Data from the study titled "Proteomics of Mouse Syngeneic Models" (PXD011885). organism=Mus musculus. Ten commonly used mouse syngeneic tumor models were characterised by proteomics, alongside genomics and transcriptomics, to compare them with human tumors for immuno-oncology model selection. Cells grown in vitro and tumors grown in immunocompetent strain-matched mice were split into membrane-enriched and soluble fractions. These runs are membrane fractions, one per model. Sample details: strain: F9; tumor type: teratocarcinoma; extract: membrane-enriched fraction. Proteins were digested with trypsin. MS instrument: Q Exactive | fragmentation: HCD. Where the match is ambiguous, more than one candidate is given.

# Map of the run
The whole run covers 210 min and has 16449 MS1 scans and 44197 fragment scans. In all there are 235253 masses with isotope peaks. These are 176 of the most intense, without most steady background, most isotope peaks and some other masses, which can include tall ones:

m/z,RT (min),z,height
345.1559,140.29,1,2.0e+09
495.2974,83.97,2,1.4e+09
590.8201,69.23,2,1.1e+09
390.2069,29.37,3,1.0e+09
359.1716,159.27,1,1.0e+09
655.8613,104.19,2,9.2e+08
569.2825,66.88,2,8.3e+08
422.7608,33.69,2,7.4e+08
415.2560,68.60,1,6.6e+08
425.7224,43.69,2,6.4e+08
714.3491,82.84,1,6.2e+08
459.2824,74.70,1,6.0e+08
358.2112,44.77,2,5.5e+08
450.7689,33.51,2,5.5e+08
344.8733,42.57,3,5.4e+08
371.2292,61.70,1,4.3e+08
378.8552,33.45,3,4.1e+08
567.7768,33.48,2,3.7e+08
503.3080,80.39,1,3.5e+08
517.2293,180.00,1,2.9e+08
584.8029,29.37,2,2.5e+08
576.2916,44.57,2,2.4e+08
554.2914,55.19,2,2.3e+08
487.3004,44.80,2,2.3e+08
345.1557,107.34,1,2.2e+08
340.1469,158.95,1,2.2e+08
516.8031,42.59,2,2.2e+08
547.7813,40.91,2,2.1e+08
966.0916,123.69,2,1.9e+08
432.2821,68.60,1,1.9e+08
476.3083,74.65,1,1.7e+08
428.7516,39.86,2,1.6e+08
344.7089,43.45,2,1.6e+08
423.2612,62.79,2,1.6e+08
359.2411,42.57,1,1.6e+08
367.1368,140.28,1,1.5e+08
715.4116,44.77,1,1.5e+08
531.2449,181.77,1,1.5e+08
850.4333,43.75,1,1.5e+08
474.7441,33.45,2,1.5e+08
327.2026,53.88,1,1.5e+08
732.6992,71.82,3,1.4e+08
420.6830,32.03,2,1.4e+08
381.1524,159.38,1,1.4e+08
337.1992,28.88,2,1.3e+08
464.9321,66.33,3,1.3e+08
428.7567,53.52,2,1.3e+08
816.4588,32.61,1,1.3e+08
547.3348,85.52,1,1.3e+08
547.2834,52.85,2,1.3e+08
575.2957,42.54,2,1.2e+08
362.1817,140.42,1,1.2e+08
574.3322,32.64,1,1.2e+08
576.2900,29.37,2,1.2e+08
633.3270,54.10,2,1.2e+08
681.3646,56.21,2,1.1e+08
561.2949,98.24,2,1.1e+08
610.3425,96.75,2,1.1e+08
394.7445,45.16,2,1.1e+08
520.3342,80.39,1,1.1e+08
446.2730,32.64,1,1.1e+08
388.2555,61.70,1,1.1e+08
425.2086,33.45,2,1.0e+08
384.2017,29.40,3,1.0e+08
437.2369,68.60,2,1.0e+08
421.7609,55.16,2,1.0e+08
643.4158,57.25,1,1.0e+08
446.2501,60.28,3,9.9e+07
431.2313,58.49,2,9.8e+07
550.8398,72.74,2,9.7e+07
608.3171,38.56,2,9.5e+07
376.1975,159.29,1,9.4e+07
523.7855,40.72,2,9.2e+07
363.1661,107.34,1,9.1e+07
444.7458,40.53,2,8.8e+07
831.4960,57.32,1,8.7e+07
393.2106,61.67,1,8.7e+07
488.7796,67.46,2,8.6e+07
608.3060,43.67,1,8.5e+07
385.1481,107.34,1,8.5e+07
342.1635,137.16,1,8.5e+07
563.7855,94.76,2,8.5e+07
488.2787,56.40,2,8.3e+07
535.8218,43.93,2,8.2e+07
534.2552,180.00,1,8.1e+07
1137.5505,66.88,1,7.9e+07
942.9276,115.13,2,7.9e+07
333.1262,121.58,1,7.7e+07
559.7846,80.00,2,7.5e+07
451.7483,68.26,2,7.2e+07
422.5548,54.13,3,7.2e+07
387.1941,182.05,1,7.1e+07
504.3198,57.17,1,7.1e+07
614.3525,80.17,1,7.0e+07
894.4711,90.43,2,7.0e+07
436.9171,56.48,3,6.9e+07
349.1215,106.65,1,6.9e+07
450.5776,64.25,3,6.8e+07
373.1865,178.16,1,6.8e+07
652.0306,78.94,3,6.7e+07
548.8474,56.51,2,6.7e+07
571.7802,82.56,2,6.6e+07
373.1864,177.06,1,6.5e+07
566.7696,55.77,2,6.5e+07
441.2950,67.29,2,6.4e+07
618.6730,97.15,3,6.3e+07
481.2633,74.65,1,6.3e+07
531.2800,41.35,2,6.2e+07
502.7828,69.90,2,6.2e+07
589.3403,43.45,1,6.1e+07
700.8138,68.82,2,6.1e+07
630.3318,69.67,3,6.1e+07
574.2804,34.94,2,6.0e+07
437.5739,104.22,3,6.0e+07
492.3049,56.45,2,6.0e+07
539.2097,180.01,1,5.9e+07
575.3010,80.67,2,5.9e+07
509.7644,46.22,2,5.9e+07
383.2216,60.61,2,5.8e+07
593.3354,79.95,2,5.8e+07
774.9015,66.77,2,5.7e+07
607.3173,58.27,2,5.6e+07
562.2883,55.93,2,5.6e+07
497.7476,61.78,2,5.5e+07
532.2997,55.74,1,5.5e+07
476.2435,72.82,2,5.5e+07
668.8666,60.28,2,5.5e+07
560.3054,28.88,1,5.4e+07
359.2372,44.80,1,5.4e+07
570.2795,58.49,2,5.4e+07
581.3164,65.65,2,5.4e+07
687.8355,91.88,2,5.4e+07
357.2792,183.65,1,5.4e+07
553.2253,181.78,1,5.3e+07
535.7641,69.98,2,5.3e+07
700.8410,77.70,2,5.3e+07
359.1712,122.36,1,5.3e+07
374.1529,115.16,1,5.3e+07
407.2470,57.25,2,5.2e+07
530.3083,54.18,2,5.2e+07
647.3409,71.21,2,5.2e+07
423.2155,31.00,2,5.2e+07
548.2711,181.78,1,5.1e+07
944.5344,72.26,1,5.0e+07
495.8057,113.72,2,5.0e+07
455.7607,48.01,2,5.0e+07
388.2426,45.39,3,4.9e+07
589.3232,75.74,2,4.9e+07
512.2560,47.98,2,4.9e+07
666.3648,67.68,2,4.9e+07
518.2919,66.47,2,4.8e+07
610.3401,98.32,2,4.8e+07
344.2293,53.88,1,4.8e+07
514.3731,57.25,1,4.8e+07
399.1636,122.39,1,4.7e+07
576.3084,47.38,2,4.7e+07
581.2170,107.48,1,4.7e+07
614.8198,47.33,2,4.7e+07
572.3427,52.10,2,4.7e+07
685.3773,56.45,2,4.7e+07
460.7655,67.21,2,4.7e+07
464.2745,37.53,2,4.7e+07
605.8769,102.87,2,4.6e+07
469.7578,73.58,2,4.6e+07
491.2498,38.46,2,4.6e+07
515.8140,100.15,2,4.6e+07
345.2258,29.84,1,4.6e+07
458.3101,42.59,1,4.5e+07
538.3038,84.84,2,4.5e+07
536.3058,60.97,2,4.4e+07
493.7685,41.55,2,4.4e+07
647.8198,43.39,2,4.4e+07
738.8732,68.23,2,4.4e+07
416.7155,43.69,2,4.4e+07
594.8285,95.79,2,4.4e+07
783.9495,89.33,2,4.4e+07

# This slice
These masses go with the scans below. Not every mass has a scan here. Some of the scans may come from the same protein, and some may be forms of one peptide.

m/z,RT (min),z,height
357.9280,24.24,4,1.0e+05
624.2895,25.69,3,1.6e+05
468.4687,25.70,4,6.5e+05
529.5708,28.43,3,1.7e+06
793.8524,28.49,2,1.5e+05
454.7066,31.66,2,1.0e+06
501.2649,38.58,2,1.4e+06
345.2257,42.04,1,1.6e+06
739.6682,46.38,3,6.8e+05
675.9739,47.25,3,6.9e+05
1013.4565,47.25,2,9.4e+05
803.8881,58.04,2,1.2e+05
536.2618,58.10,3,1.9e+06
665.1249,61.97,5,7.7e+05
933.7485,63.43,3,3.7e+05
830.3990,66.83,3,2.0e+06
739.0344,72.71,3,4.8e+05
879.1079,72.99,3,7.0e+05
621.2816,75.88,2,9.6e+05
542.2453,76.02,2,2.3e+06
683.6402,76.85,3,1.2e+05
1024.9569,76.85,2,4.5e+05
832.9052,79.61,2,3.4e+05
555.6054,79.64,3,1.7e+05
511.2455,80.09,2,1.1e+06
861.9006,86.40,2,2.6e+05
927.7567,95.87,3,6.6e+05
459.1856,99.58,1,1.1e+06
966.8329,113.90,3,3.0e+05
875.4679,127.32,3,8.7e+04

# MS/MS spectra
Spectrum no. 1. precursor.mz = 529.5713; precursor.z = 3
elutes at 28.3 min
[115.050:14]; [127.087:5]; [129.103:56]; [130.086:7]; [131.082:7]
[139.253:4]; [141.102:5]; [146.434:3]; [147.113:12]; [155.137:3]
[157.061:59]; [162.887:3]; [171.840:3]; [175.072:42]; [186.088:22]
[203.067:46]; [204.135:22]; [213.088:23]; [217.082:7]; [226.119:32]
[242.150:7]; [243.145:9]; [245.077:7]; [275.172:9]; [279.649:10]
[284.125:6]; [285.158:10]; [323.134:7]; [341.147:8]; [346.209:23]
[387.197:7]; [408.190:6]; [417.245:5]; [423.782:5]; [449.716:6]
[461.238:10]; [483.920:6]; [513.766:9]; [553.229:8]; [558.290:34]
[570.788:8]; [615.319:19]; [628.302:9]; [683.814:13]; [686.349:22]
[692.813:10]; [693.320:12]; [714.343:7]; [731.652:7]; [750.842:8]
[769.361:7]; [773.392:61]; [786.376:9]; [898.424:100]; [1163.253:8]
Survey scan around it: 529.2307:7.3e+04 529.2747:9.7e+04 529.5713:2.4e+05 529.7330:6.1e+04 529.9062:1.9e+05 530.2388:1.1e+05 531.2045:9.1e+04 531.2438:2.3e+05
Fragment annotation: y1-18 (129.103); y1-17 (130.086); y1 (147.113); a2 (175.072); b2 (203.067); y2 (204.135); internal PD (213.088); internal DE-28 (217.082); internal AGP (226.119); internal NK (243.145); internal DE (245.077); y3 (275.172); y6^2 (279.649); internal PDA (284.125); internal PDAG (341.147); y4 (346.209); y10^2 (449.716); y5 (461.238); y11^2 (513.766); internal PDAGPD (553.229); y6 (558.290); y12^2 (570.788); y13^2 (628.302); y14-18^2 (683.814); y8 (686.349); y10 (898.424)
Hits:
* SDEDNKPDAGPDAAGK - high, 99%

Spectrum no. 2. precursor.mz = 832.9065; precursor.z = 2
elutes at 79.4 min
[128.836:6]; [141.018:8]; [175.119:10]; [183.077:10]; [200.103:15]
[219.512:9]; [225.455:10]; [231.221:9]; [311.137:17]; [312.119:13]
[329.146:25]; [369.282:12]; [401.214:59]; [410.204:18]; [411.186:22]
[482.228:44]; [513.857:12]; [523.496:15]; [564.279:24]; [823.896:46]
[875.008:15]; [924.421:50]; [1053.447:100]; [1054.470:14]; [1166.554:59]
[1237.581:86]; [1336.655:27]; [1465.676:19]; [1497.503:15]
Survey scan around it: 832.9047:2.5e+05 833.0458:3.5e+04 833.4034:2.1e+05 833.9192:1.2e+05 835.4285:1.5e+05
Fragment annotation: y1 (175.119); b2-17 (183.077); b2 (200.103); b3-18 (311.137); b3-17 (312.119); b3 (329.146); y3 (401.214); b4-18 (410.204); b4-17 (411.186); b5-17 (482.228); y4 (564.279); p-18^2 (823.896); y7 (924.421); y9 (1166.554); y10 (1237.581); y11 (1336.655)
Hits:
* QAEVAIEC[Carbamidomethyl]SIYPER - high, 99%

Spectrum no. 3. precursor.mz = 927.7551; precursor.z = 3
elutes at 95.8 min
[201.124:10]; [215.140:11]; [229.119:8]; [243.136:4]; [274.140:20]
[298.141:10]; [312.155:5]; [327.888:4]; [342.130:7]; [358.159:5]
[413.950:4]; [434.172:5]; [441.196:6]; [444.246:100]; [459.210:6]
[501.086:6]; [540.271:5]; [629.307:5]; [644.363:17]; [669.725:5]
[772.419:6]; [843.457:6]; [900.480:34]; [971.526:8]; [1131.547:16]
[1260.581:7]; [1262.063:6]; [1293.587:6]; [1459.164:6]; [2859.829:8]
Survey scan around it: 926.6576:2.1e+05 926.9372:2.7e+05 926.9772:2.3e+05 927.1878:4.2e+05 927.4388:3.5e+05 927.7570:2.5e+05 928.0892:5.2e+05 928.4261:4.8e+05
Fragment annotation: a2 (201.124); internal LE-28 (215.140); b2 (229.119); internal LE (243.136); internal PAE (298.141); b3 (358.159); b4-18 (441.196); y4 (444.246); b4 (459.210); b5-18 (540.271); b6 (629.307); y6 (644.363); y7 (772.419); y8 (843.457); y9 (900.480); y10 (971.526); y11 (1131.547); y12 (1260.581)
Hits:
* VEETVATSEMDESLEC[Carbamidomethyl]AGAQSLPAEK - fairly high, 90%

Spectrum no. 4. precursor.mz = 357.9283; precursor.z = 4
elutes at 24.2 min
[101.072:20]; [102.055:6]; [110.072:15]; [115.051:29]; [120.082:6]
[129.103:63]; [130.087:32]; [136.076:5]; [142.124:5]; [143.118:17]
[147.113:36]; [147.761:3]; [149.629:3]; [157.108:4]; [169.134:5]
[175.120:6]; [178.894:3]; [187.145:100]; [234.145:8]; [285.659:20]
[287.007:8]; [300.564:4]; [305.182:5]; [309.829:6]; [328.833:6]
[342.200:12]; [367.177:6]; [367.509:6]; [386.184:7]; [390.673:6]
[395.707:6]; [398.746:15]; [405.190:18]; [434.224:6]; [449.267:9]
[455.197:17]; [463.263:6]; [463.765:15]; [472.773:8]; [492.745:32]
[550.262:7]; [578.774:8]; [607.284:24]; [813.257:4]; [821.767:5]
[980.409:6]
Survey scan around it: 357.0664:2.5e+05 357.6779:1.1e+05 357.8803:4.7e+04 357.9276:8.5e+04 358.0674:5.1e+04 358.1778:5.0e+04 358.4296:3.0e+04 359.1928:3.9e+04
Fragment annotation: immonium E (102.055); immonium H (110.072); internal GG (115.051); y1-18 (129.103); y1-17 (130.087); y1 (147.113); a2 (187.145); y2 (234.145); y3 (305.182); y8^3 (309.829); y9^3 (328.833); y10^3 (367.177); y10^3 isotope (367.509); y11^3 (386.184); y7^2 (395.707); y12^3 (405.190); y4 (434.224); y9^2 (492.745); y10^2 (550.262); y11^2 (578.774); y12^2 (607.284)
Hits:
* TLGGDGHRAEEASK with an M+1 precursor - high, 99%

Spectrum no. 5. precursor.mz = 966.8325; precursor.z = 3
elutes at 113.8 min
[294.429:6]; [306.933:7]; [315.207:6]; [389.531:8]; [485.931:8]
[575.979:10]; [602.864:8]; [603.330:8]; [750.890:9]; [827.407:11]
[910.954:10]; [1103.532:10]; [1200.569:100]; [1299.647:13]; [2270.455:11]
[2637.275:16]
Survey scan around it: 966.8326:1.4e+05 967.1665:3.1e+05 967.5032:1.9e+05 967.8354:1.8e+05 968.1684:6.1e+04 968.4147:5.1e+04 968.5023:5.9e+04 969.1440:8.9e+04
Fragment annotation: b12-18^2 (603.330); b14^2 (750.890); y7 (827.407); y9 (1103.532); y10 (1200.569); y11 (1299.647)
Hits:
* NPTDKPVIGISTYNVVPFEAGQYFNK - low, 60%

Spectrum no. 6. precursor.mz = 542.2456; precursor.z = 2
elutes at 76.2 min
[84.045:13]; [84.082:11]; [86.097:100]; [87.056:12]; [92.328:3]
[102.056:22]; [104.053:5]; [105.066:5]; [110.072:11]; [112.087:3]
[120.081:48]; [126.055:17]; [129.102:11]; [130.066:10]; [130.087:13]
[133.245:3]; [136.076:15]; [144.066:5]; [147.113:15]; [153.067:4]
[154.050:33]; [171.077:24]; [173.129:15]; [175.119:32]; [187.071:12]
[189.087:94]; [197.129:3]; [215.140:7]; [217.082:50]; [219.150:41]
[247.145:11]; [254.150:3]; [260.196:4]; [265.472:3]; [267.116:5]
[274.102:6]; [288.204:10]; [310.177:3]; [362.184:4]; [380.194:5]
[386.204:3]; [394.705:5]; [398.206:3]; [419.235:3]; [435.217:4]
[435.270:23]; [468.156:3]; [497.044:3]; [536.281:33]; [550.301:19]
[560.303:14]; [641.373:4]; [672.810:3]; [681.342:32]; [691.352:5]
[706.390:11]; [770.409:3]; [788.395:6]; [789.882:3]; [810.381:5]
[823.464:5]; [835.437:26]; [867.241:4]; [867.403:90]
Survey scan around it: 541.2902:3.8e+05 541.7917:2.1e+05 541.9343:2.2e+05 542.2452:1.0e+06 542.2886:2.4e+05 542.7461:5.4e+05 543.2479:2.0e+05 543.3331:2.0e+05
Fragment annotation: immonium E-18 (84.045); immonium L/I (86.097); immonium E (102.056); immonium M (104.053); immonium R-17 (112.087); immonium F (120.081); y1 (175.119); internal EG (187.071); a2 (189.087); b2 (217.082); b3 (274.102); y2 (288.204); y3 (435.270); y4 (550.301); y5 (681.342); y6 (810.381); y7 (867.403)
Hits:
* SEGEMDFLR - high, 99%

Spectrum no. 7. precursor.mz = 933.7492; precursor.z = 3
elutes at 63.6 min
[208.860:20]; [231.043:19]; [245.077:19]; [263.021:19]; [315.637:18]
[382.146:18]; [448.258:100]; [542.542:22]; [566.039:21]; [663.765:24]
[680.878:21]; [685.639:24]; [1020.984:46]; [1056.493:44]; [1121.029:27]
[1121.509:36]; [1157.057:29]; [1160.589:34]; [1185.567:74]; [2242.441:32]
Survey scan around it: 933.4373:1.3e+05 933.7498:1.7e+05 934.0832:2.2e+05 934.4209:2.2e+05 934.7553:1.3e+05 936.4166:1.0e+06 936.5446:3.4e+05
Fragment annotation: b2 (245.077); y21^2 (1020.984); y22^2 (1056.493); y23^2 (1121.029); y12 (1160.589)
Hits:
* DEGEGAEASVGAGDHQEPGVETVGESASK - low, 60%

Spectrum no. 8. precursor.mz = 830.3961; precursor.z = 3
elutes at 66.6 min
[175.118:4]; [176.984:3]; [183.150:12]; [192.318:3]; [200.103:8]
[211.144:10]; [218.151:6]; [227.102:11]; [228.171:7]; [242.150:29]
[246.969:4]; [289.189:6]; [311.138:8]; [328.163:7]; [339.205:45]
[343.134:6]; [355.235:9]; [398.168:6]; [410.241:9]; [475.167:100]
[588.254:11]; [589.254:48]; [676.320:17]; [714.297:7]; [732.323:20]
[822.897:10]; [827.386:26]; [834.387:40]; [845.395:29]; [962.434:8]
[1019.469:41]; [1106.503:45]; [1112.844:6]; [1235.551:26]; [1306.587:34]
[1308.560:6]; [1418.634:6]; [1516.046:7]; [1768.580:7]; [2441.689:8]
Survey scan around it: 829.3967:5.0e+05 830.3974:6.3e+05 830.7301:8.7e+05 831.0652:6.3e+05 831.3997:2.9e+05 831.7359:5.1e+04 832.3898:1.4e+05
Fragment annotation: internal IP-28 (183.150); b2 (200.103); internal IP (211.144); y2 (218.151); internal LQ (242.150); y3 (289.189); b3-17 (311.138); b3 (328.163); internal PLQ (339.205); b4-17 (398.168); internal PLQA (410.241); y6 (676.320); b7-18 (714.297); b7 (732.323); y16^2 (822.897); b8-18 (827.386); y8 (834.387); b8 (845.395); y9 (962.434); y10 (1019.469); y11 (1106.503); y12 (1235.551); y13 (1306.587)
Hits:
* QAQSSTEIPLQAESGQGTEEEAAK - high, 99%

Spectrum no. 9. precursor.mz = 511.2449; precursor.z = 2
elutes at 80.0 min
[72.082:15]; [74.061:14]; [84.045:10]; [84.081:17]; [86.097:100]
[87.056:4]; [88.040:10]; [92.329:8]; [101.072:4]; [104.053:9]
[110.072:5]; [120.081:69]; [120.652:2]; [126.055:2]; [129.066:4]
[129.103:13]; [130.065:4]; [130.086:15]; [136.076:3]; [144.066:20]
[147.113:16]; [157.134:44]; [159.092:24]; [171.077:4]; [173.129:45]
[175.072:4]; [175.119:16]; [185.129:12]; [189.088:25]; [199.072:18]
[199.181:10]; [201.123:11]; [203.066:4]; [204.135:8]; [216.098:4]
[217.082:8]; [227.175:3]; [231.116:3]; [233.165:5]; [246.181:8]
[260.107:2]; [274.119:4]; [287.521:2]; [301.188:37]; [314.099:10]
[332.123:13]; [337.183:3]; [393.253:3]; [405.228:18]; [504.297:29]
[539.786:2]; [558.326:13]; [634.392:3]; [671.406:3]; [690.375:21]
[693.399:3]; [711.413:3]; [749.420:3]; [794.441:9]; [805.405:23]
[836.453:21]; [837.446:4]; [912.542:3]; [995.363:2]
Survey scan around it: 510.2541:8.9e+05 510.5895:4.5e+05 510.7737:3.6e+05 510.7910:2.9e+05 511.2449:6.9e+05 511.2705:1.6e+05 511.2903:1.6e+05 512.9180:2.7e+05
Fragment annotation: immonium V (72.082); immonium T (74.061); a1 (88.040); immonium M (104.053); immonium W (159.092); y1 (175.119); a2 (189.088); b2-18 (199.072); b2 (217.082); b3-18 (314.099); y3 (405.228); y4 (504.297); y5 (690.375); y6 (805.405)
Hits:
* DTDWVMVR - high, 99%

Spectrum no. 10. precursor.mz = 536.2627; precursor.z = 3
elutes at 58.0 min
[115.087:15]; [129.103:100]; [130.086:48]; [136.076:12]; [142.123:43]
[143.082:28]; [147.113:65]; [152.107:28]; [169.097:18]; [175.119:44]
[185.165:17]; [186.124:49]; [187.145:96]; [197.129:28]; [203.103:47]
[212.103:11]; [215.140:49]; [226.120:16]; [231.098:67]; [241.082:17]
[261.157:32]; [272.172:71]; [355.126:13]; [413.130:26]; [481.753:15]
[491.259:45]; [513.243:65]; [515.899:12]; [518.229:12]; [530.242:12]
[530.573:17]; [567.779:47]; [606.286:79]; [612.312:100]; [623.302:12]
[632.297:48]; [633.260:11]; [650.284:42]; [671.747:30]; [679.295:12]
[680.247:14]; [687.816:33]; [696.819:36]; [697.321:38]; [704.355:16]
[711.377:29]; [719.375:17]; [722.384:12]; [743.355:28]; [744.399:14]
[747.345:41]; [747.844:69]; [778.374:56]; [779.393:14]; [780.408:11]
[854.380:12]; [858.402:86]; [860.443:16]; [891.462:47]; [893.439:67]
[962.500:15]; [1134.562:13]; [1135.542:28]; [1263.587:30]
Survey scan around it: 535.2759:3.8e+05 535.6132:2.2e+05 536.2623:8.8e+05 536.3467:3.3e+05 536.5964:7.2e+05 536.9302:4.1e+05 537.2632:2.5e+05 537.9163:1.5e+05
Fragment annotation: y1-18 (129.103); y1-17 (130.086); y1 (147.113); a2 (187.145); b2-18 (197.129); b2 (215.140); y2 (261.157); y8^2 (481.753); internal KEEM (518.229); b5 (530.242); y10^2 (567.779); y11-18^2 (623.302); y11^2 (632.297); y5-17 (633.260); y5 (650.284); y12-18^2 (687.816); y12^2 (696.819); y12^2 isotope (697.321); y13^2 (747.345); y13^2 isotope (747.844); y6 (778.374); y7 (891.462); y8 (962.500); y10 (1134.562); y11 (1263.587)
Hits:
* LTEEGDALKEEMNK - high, 99%

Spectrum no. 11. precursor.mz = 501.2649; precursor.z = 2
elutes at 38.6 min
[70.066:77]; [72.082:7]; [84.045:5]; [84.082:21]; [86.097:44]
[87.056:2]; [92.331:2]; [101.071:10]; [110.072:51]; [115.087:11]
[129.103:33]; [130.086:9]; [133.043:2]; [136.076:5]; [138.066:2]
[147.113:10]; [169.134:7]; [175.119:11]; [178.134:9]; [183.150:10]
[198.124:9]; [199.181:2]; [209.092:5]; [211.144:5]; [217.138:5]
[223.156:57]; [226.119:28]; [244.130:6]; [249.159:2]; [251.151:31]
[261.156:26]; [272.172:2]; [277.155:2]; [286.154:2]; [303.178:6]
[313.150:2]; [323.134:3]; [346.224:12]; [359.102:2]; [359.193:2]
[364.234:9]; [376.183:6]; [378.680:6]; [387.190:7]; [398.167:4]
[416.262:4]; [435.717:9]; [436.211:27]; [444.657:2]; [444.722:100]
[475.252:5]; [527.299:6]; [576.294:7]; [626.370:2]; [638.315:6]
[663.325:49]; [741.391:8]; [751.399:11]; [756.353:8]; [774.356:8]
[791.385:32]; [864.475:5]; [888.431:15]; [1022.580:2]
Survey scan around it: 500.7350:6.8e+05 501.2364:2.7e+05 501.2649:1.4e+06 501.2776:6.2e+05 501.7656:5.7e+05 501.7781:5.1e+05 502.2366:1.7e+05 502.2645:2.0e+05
Fragment annotation: immonium P (70.066); immonium Q-17 (84.045); immonium L/I (86.097); immonium Q (101.071); immonium C(cam) (133.043); y1 (175.119); a2 (183.150); internal PQ-28 (198.124); b2 (211.144); internal PQ (226.119); y2-17 (286.154); y2 (303.178); internal PQS (313.150); y6-18^2 (387.190); y3 (416.262); y7-18^2 (435.717); y7-17^2 (436.211); y7^2 (444.722); y4 (576.294); y5 (663.325); y6-17 (774.356); y6 (791.385); y7 (888.431)
Hits:
* IPQSC[Carbamidomethyl]IQR - high, 99%
Likely interfering peptide: HIIYVDNK, 2+, precursor 501.28. Ions: y1 (147.113); b2 (251.151); y2 (261.156); b3 (364.234); y3 (376.183); y4 (475.252); b4 (527.299); b5 (626.370); y5 (638.315); b6 (741.391); y6 (751.399)

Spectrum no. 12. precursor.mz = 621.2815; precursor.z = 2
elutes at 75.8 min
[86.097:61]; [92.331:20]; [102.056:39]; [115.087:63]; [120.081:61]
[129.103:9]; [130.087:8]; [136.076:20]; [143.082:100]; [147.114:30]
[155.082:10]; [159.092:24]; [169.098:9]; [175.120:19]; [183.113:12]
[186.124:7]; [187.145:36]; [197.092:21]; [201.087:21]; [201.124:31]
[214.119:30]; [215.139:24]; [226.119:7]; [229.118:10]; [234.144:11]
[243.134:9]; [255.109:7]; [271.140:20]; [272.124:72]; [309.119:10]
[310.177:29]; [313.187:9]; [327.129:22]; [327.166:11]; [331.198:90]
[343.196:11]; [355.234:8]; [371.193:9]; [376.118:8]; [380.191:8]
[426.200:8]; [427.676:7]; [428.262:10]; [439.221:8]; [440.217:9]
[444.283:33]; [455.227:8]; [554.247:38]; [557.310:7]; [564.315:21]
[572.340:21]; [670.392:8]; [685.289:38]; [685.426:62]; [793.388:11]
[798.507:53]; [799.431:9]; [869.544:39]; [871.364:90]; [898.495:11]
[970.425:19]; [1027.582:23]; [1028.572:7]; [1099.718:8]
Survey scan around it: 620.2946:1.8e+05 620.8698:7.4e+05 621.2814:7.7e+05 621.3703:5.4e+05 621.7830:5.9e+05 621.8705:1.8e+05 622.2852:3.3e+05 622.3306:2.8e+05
Fragment annotation: immonium E (102.056); a2 (115.087); y1-18 (129.103); y1-17 (130.087); immonium Y (136.076); b2 (143.082); y1 (147.114); immonium W (159.092); b3 (272.124); y2 (310.177); a4 (343.196); b4 (371.193); internal MDE (376.118); y6-17^2 (427.676); y3 (439.221); y4 (554.247); y5 (685.289); y6 (871.364); y7 (970.425)
Hits:
* AAEVWMDEYK - high, 99%
Likely interfering peptide: VNGTAIIQLPSK, 2+, precursor 620.87. Ions: b2 (214.119); y2 (234.144); b3 (271.140); y3 (331.198); y4 (444.283); y5 (572.340); y6 (685.426); y7 (798.507); y8 (869.544)

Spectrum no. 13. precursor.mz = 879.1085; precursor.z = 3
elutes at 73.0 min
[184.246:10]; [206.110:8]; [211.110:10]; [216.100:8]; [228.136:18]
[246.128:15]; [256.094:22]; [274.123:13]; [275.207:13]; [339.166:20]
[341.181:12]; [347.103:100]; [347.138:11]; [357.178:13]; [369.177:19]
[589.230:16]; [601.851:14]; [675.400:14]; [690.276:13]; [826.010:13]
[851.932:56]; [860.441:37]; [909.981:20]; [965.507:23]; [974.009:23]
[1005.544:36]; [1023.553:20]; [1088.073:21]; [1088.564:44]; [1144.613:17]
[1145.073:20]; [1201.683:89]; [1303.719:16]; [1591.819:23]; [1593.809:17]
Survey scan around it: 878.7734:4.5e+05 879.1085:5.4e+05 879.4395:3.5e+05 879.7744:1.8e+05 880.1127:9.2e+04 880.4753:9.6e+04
Fragment annotation: internal QS (216.100); internal VQ (228.136); internal C[Carbamidomethyl]I-28 (246.128); internal C[Carbamidomethyl]I (274.123); y2 (275.207); internal EVQ-18 (339.166); b3 (347.103); internal EVQ (357.178); b5 (589.230); y6 (675.400); y16-17^2 (851.932); y16^2 (860.441); y17^2 (909.981); y18-17^2 (965.507); y18^2 (974.009); y9 (1005.544); y19^2 (1023.553); y20^2 (1088.073); y21^2 (1144.613); y11 (1201.683); y15 (1591.819)
Hits:
* ADC[Carbamidomethyl]IEVQVQSSDTPVTQTTEAVKK with an M+1 precursor - fairly high, 90%

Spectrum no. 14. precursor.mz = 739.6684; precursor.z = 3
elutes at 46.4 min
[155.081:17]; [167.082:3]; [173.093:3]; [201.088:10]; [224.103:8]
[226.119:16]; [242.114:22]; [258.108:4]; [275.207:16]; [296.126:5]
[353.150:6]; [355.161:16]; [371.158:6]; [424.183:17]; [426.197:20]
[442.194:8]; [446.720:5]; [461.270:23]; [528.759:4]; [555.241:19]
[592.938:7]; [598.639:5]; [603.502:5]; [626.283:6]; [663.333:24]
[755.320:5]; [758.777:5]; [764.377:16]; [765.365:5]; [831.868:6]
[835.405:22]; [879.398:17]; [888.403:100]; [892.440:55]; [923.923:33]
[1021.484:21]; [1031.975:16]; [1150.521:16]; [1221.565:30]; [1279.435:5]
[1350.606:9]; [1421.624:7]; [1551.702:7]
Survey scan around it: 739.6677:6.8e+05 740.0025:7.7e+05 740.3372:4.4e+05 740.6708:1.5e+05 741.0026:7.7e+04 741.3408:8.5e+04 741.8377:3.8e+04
Fragment annotation: b2 (155.081); internal AT (173.093); internal EA (201.088); b3-18 (224.103); internal PQ (226.119); b3 (242.114); internal QE (258.108); y2 (275.207); b4-18 (353.150); internal PQE (355.161); b4 (371.158); b5-18 (424.183); internal EAPQ (426.197); b5 (442.194); y9^2 (446.720); y4 (461.270); internal PQEAE (555.241); internal PQEAEA (626.283); y6 (663.333); y7 (764.377); y8 (835.405); y17-18^2 (879.398); y17^2 (888.403); y9 (892.440); y18^2 (923.923); y10 (1021.484); y11 (1150.521); y12 (1221.565); y13 (1350.606); y14 (1421.624)
Hits:
* GPSEAPQEAEAEEGATSDGEKK - high, 99%

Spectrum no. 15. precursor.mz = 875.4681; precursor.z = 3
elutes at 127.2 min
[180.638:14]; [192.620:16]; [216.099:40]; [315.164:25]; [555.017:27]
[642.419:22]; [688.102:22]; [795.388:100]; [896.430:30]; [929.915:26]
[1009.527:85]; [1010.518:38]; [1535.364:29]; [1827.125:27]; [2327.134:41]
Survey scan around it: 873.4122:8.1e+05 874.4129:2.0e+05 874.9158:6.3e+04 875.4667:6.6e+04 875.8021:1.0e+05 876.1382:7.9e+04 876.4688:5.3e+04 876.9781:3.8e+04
Fragment annotation: b2 (216.099); b3 (315.164); y7 (795.388); y8 (896.430); y9 (1009.527)
Hits:
* SQVTEYLEPVVLGTVITPTEYTGK - low, 60%

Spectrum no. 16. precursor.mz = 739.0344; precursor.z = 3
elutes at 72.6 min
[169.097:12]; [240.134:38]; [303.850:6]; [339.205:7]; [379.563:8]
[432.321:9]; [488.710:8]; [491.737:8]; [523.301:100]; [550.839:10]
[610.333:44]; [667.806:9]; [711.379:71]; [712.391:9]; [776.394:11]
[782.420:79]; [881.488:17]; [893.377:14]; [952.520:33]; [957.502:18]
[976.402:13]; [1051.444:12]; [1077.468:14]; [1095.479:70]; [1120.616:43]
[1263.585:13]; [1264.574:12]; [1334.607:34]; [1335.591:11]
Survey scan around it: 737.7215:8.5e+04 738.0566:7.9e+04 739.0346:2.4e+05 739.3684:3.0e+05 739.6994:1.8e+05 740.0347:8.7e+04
Fragment annotation: internal PA (169.097); internal PAA (240.134); internal PAAV (339.205); b7-18^2 (488.710); y5 (523.301); y6 (610.333); b11^2 (667.806); y7 (711.379); y8 (782.420); y9 (881.488); b6 (893.377); y10 (952.520); b8-18 (1077.468); b8 (1095.479); y12 (1120.616); b11 (1334.607)
Hits:
* RYWEEETTPAAVATSPGPPR - fairly high, 90%

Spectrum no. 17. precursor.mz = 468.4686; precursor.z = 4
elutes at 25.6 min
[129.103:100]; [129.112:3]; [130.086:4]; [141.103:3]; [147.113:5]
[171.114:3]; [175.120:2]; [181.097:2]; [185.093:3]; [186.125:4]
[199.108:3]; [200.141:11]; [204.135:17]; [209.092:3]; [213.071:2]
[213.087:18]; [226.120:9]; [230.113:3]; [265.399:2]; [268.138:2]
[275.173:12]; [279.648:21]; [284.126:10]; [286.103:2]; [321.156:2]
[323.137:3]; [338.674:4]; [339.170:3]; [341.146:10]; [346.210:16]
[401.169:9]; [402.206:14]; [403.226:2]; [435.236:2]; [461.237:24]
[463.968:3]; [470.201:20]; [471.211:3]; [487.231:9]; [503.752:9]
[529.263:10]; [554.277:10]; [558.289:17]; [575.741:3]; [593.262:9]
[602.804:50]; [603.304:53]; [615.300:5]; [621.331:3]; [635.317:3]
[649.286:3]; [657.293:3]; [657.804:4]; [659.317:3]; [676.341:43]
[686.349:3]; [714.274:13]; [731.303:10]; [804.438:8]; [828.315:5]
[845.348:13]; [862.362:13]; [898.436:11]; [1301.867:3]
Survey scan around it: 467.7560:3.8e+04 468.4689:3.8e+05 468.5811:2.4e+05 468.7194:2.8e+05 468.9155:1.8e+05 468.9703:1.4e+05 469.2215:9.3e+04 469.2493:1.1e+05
Compared with scan 1, the neutral mass is about 284.15 Da heavier. Shared peaks include scan 1's y2, y3, y4, y5, y6, y6^2, y8 and y10. Shifted by that mass: that scan's b2 to 487.231 (b4 here).
Fragment annotation: y1-18 (129.103); immonium R (129.112); y1-17 (130.086); y1 (147.113); y2-18 (186.125); y2 (204.135); internal AGP (226.120); b2-17 (268.138); y3 (275.173); y6^2 (279.648); internal PDA (284.126); internal PDAG (341.146); y4 (346.210); y5 (461.237); p-18^4 (463.968); b4-17 (470.201); b4 (487.231); y6 (558.289); b10^2 (593.262); b12^2 (657.293); y8 (686.349); b6-17 (714.274); b6 (731.303); b7-17 (828.315); b7 (845.348); y10 (898.436)
Hits:
* QRSDEDNKPDAGPDAAGK - high, 99%

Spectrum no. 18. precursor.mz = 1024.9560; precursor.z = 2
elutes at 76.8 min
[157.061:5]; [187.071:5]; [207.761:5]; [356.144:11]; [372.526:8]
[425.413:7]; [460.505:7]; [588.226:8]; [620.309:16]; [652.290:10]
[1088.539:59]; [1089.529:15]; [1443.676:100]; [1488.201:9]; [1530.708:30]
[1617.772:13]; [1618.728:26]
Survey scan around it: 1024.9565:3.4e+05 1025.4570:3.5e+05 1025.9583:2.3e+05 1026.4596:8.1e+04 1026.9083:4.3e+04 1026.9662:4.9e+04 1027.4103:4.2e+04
Fragment annotation: b2 (187.071); b7-18 (588.226); y5 (620.309); y9 (1088.539); y12 (1443.676); y13 (1530.708)
Hits:
* GESSASSPEEPEEIAC[Carbamidomethyl]LEK - fairly high, 90%

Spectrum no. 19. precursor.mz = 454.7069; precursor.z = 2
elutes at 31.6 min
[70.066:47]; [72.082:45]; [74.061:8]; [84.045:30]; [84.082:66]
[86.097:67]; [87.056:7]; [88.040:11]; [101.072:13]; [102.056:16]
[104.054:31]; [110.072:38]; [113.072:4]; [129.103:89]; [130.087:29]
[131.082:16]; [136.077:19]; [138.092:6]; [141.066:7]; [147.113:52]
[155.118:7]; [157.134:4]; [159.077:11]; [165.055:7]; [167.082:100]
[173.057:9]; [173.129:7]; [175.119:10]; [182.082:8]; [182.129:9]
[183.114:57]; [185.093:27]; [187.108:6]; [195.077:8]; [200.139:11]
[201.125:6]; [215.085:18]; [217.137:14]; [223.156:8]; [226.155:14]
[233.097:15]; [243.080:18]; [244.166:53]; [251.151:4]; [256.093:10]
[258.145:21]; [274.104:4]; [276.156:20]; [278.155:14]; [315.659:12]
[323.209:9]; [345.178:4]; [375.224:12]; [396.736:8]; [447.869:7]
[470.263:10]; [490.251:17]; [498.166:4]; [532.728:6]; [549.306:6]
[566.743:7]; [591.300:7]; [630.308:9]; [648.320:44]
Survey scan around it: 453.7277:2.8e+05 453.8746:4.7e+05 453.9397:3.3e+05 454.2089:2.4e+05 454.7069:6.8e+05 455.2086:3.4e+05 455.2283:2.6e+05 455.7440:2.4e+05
Fragment annotation: immonium V (72.082); immonium T (74.061); immonium E-18 (84.045); immonium K-17 (84.082); immonium D (88.040); a1 (102.056); immonium M (104.054); y1-18 (129.103); y1-17 (130.087); y1 (147.113); a2 (233.097); b2-18 (243.080); internal GTD-18 (256.093); y2-18 (258.145); internal GTD (274.104); y2 (276.156); y6-18^2 (315.659); y3 (375.224); y4 (490.251); y5 (591.300); y6-18 (630.308); y6 (648.320)
Hits:
* EMGTDVEK - high, 99%

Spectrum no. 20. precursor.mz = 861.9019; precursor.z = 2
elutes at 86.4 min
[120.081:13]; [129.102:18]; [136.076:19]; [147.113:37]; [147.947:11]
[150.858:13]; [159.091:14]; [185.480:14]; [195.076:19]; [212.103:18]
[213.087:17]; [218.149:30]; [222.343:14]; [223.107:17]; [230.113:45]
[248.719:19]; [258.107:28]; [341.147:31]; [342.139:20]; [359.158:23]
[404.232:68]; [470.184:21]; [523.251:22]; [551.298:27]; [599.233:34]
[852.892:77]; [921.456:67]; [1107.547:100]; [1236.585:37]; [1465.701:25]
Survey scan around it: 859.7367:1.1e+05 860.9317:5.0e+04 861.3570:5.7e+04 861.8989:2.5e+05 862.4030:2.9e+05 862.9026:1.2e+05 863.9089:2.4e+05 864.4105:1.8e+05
Fragment annotation: immonium F (120.081); y1-18 (129.102); y1 (147.113); immonium W (159.091); y2 (218.149); a2 (230.113); b2 (258.107); b3-18 (341.147); b3 (359.158); y3 (404.232); b4-17 (470.184); y4 (551.298); b5-17 (599.233); p-18^2 (852.892); y7 (921.456); y8 (1107.547); y9 (1236.585); y11 (1465.701)
Hits:
* QETQEWNQQFWAK - high, 99%

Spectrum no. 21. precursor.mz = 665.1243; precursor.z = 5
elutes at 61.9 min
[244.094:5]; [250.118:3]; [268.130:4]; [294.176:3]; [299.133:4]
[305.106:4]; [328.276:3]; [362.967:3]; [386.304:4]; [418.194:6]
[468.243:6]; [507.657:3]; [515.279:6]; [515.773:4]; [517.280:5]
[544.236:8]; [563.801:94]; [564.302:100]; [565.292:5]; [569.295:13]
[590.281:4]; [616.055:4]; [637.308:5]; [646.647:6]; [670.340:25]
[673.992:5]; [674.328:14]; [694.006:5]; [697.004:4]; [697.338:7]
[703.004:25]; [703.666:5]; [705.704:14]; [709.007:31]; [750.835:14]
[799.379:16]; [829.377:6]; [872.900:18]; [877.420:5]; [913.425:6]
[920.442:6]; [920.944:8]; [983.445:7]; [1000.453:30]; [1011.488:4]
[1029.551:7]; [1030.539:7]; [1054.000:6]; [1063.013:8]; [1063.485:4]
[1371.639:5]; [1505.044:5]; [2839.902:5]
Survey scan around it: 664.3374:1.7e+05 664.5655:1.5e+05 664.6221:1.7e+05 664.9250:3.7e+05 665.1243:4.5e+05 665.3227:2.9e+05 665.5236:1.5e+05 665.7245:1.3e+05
Fragment annotation: y2 (294.176); y4 (468.243); b9^2 (544.236); y5 (569.295); y11-17^2 (590.281); y6 (670.340); b19^3 (709.007); y7 (799.379); y8 (913.425); b16^2 (920.442); b16^2 isotope (920.944); y9-17 (983.445); y9 (1000.453); b19-18^2 (1054.000); b19^2 (1063.013)
Hits:
* DGEENREKEPTKPLESPTSPVSNETTSSFK with an M+1 precursor - fairly high, 90%

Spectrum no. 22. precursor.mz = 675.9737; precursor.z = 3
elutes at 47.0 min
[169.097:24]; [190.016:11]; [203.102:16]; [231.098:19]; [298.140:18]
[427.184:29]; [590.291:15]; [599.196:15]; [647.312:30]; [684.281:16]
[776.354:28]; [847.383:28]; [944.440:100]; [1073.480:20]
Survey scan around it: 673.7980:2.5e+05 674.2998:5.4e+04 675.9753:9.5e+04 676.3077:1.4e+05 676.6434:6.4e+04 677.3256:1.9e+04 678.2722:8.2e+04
Fragment annotation: internal PA (169.097); a2 (203.102); b2 (231.098); internal EPA (298.140); internal PAEE (427.184); y5 (590.291); y6 (647.312); internal PAEEQE (684.281); y7 (776.354); y8 (847.383); y9 (944.440); y10 (1073.480)
Hits:
* TEPAPAEEQEPAEGTDQAR - fairly high, 90%

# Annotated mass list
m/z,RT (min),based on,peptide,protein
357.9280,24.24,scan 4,TLGGDGHRAEEASK with an M+1 precursor,Akap12
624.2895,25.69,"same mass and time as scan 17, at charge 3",QRSDEDNKPDAGPDAAGK,Akap12
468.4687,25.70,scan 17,QRSDEDNKPDAGPDAAGK,Akap12
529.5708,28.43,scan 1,SDEDNKPDAGPDAAGK,Akap12
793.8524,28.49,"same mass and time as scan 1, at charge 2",SDEDNKPDAGPDAAGK,Akap12
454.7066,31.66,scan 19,EMGTDVEK,Akap12
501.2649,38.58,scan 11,IPQSC[Carbamidomethyl]IQR,Slc1a5
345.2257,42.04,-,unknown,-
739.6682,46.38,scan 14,GPSEAPQEAEAEEGATSDGEKK,Akap12
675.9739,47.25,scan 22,TEPAPAEEQEPAEGTDQAR,Akap12
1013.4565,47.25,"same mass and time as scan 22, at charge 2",TEPAPAEEQEPAEGTDQAR,Akap12
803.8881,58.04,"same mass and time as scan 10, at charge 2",LTEEGDALKEEMNK,Akap12
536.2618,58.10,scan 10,LTEEGDALKEEMNK,Akap12
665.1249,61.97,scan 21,DGEENREKEPTKPLESPTSPVSNETTSSFK with an M+1 precursor,Akap12
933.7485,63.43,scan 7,DEGEGAEASVGAGDHQEPGVETVGESASK (uncertain),"Akap12, if the peptide is right"
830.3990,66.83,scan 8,QAQSSTEIPLQAESGQGTEEEAAK,Akap12
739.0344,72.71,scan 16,RYWEEETTPAAVATSPGPPR,Wdr46
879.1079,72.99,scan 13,ADC[Carbamidomethyl]IEVQVQSSDTPVTQTTEAVKK with an M+1 precursor,Akap12
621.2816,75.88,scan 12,AAEVWMDEYK,Galnt2 (or a close relative)
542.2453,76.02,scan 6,SEGEMDFLR,Eif3l
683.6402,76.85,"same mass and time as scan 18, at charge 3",GESSASSPEEPEEIAC[Carbamidomethyl]LEK,Akap12
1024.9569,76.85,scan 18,GESSASSPEEPEEIAC[Carbamidomethyl]LEK,Akap12
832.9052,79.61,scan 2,QAEVAIEC[Carbamidomethyl]SIYPER,Pi4k2a
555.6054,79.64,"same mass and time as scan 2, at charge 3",QAEVAIEC[Carbamidomethyl]SIYPER,Pi4k2a
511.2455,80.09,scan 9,DTDWVMVR,Pi4k2a
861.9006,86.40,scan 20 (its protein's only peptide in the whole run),QETQEWNQQFWAK,Coa8 (rests on one peptide)
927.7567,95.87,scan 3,VEETVATSEMDESLEC[Carbamidomethyl]AGAQSLPAEK,Akap12
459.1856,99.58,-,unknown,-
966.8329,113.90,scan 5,NPTDKPVIGISTYNVVPFEAGQYFNK (uncertain),"Cox11, if the peptide is right"
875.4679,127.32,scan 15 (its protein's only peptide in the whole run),SQVTEYLEPVVLGTVITPTEYTGK (uncertain),"Guf1, if the peptide is right (rests on one peptide)"

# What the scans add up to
- Scans 1, 3, 4, 8, 10, 13, 14, 17, 18, 19, 21 and 22: 12 peptides of A-kinase anchor protein 12 (Akap12, Q9WTQ5). These scans cover residues 231-284, 330-348, 549-589, 692-705, 1297-1304, 1364-1413, 1467-1484 and 1653-1666 of its 1684 residues. Scan 7 may belong here too.
- Scans 2 and 9: 2 peptides of Phosphatidylinositol 4-kinase type 2-alpha (Pi4k2a, Q2TBE6). These scans cover residues 116-129 and 329-336 of its 479 residues.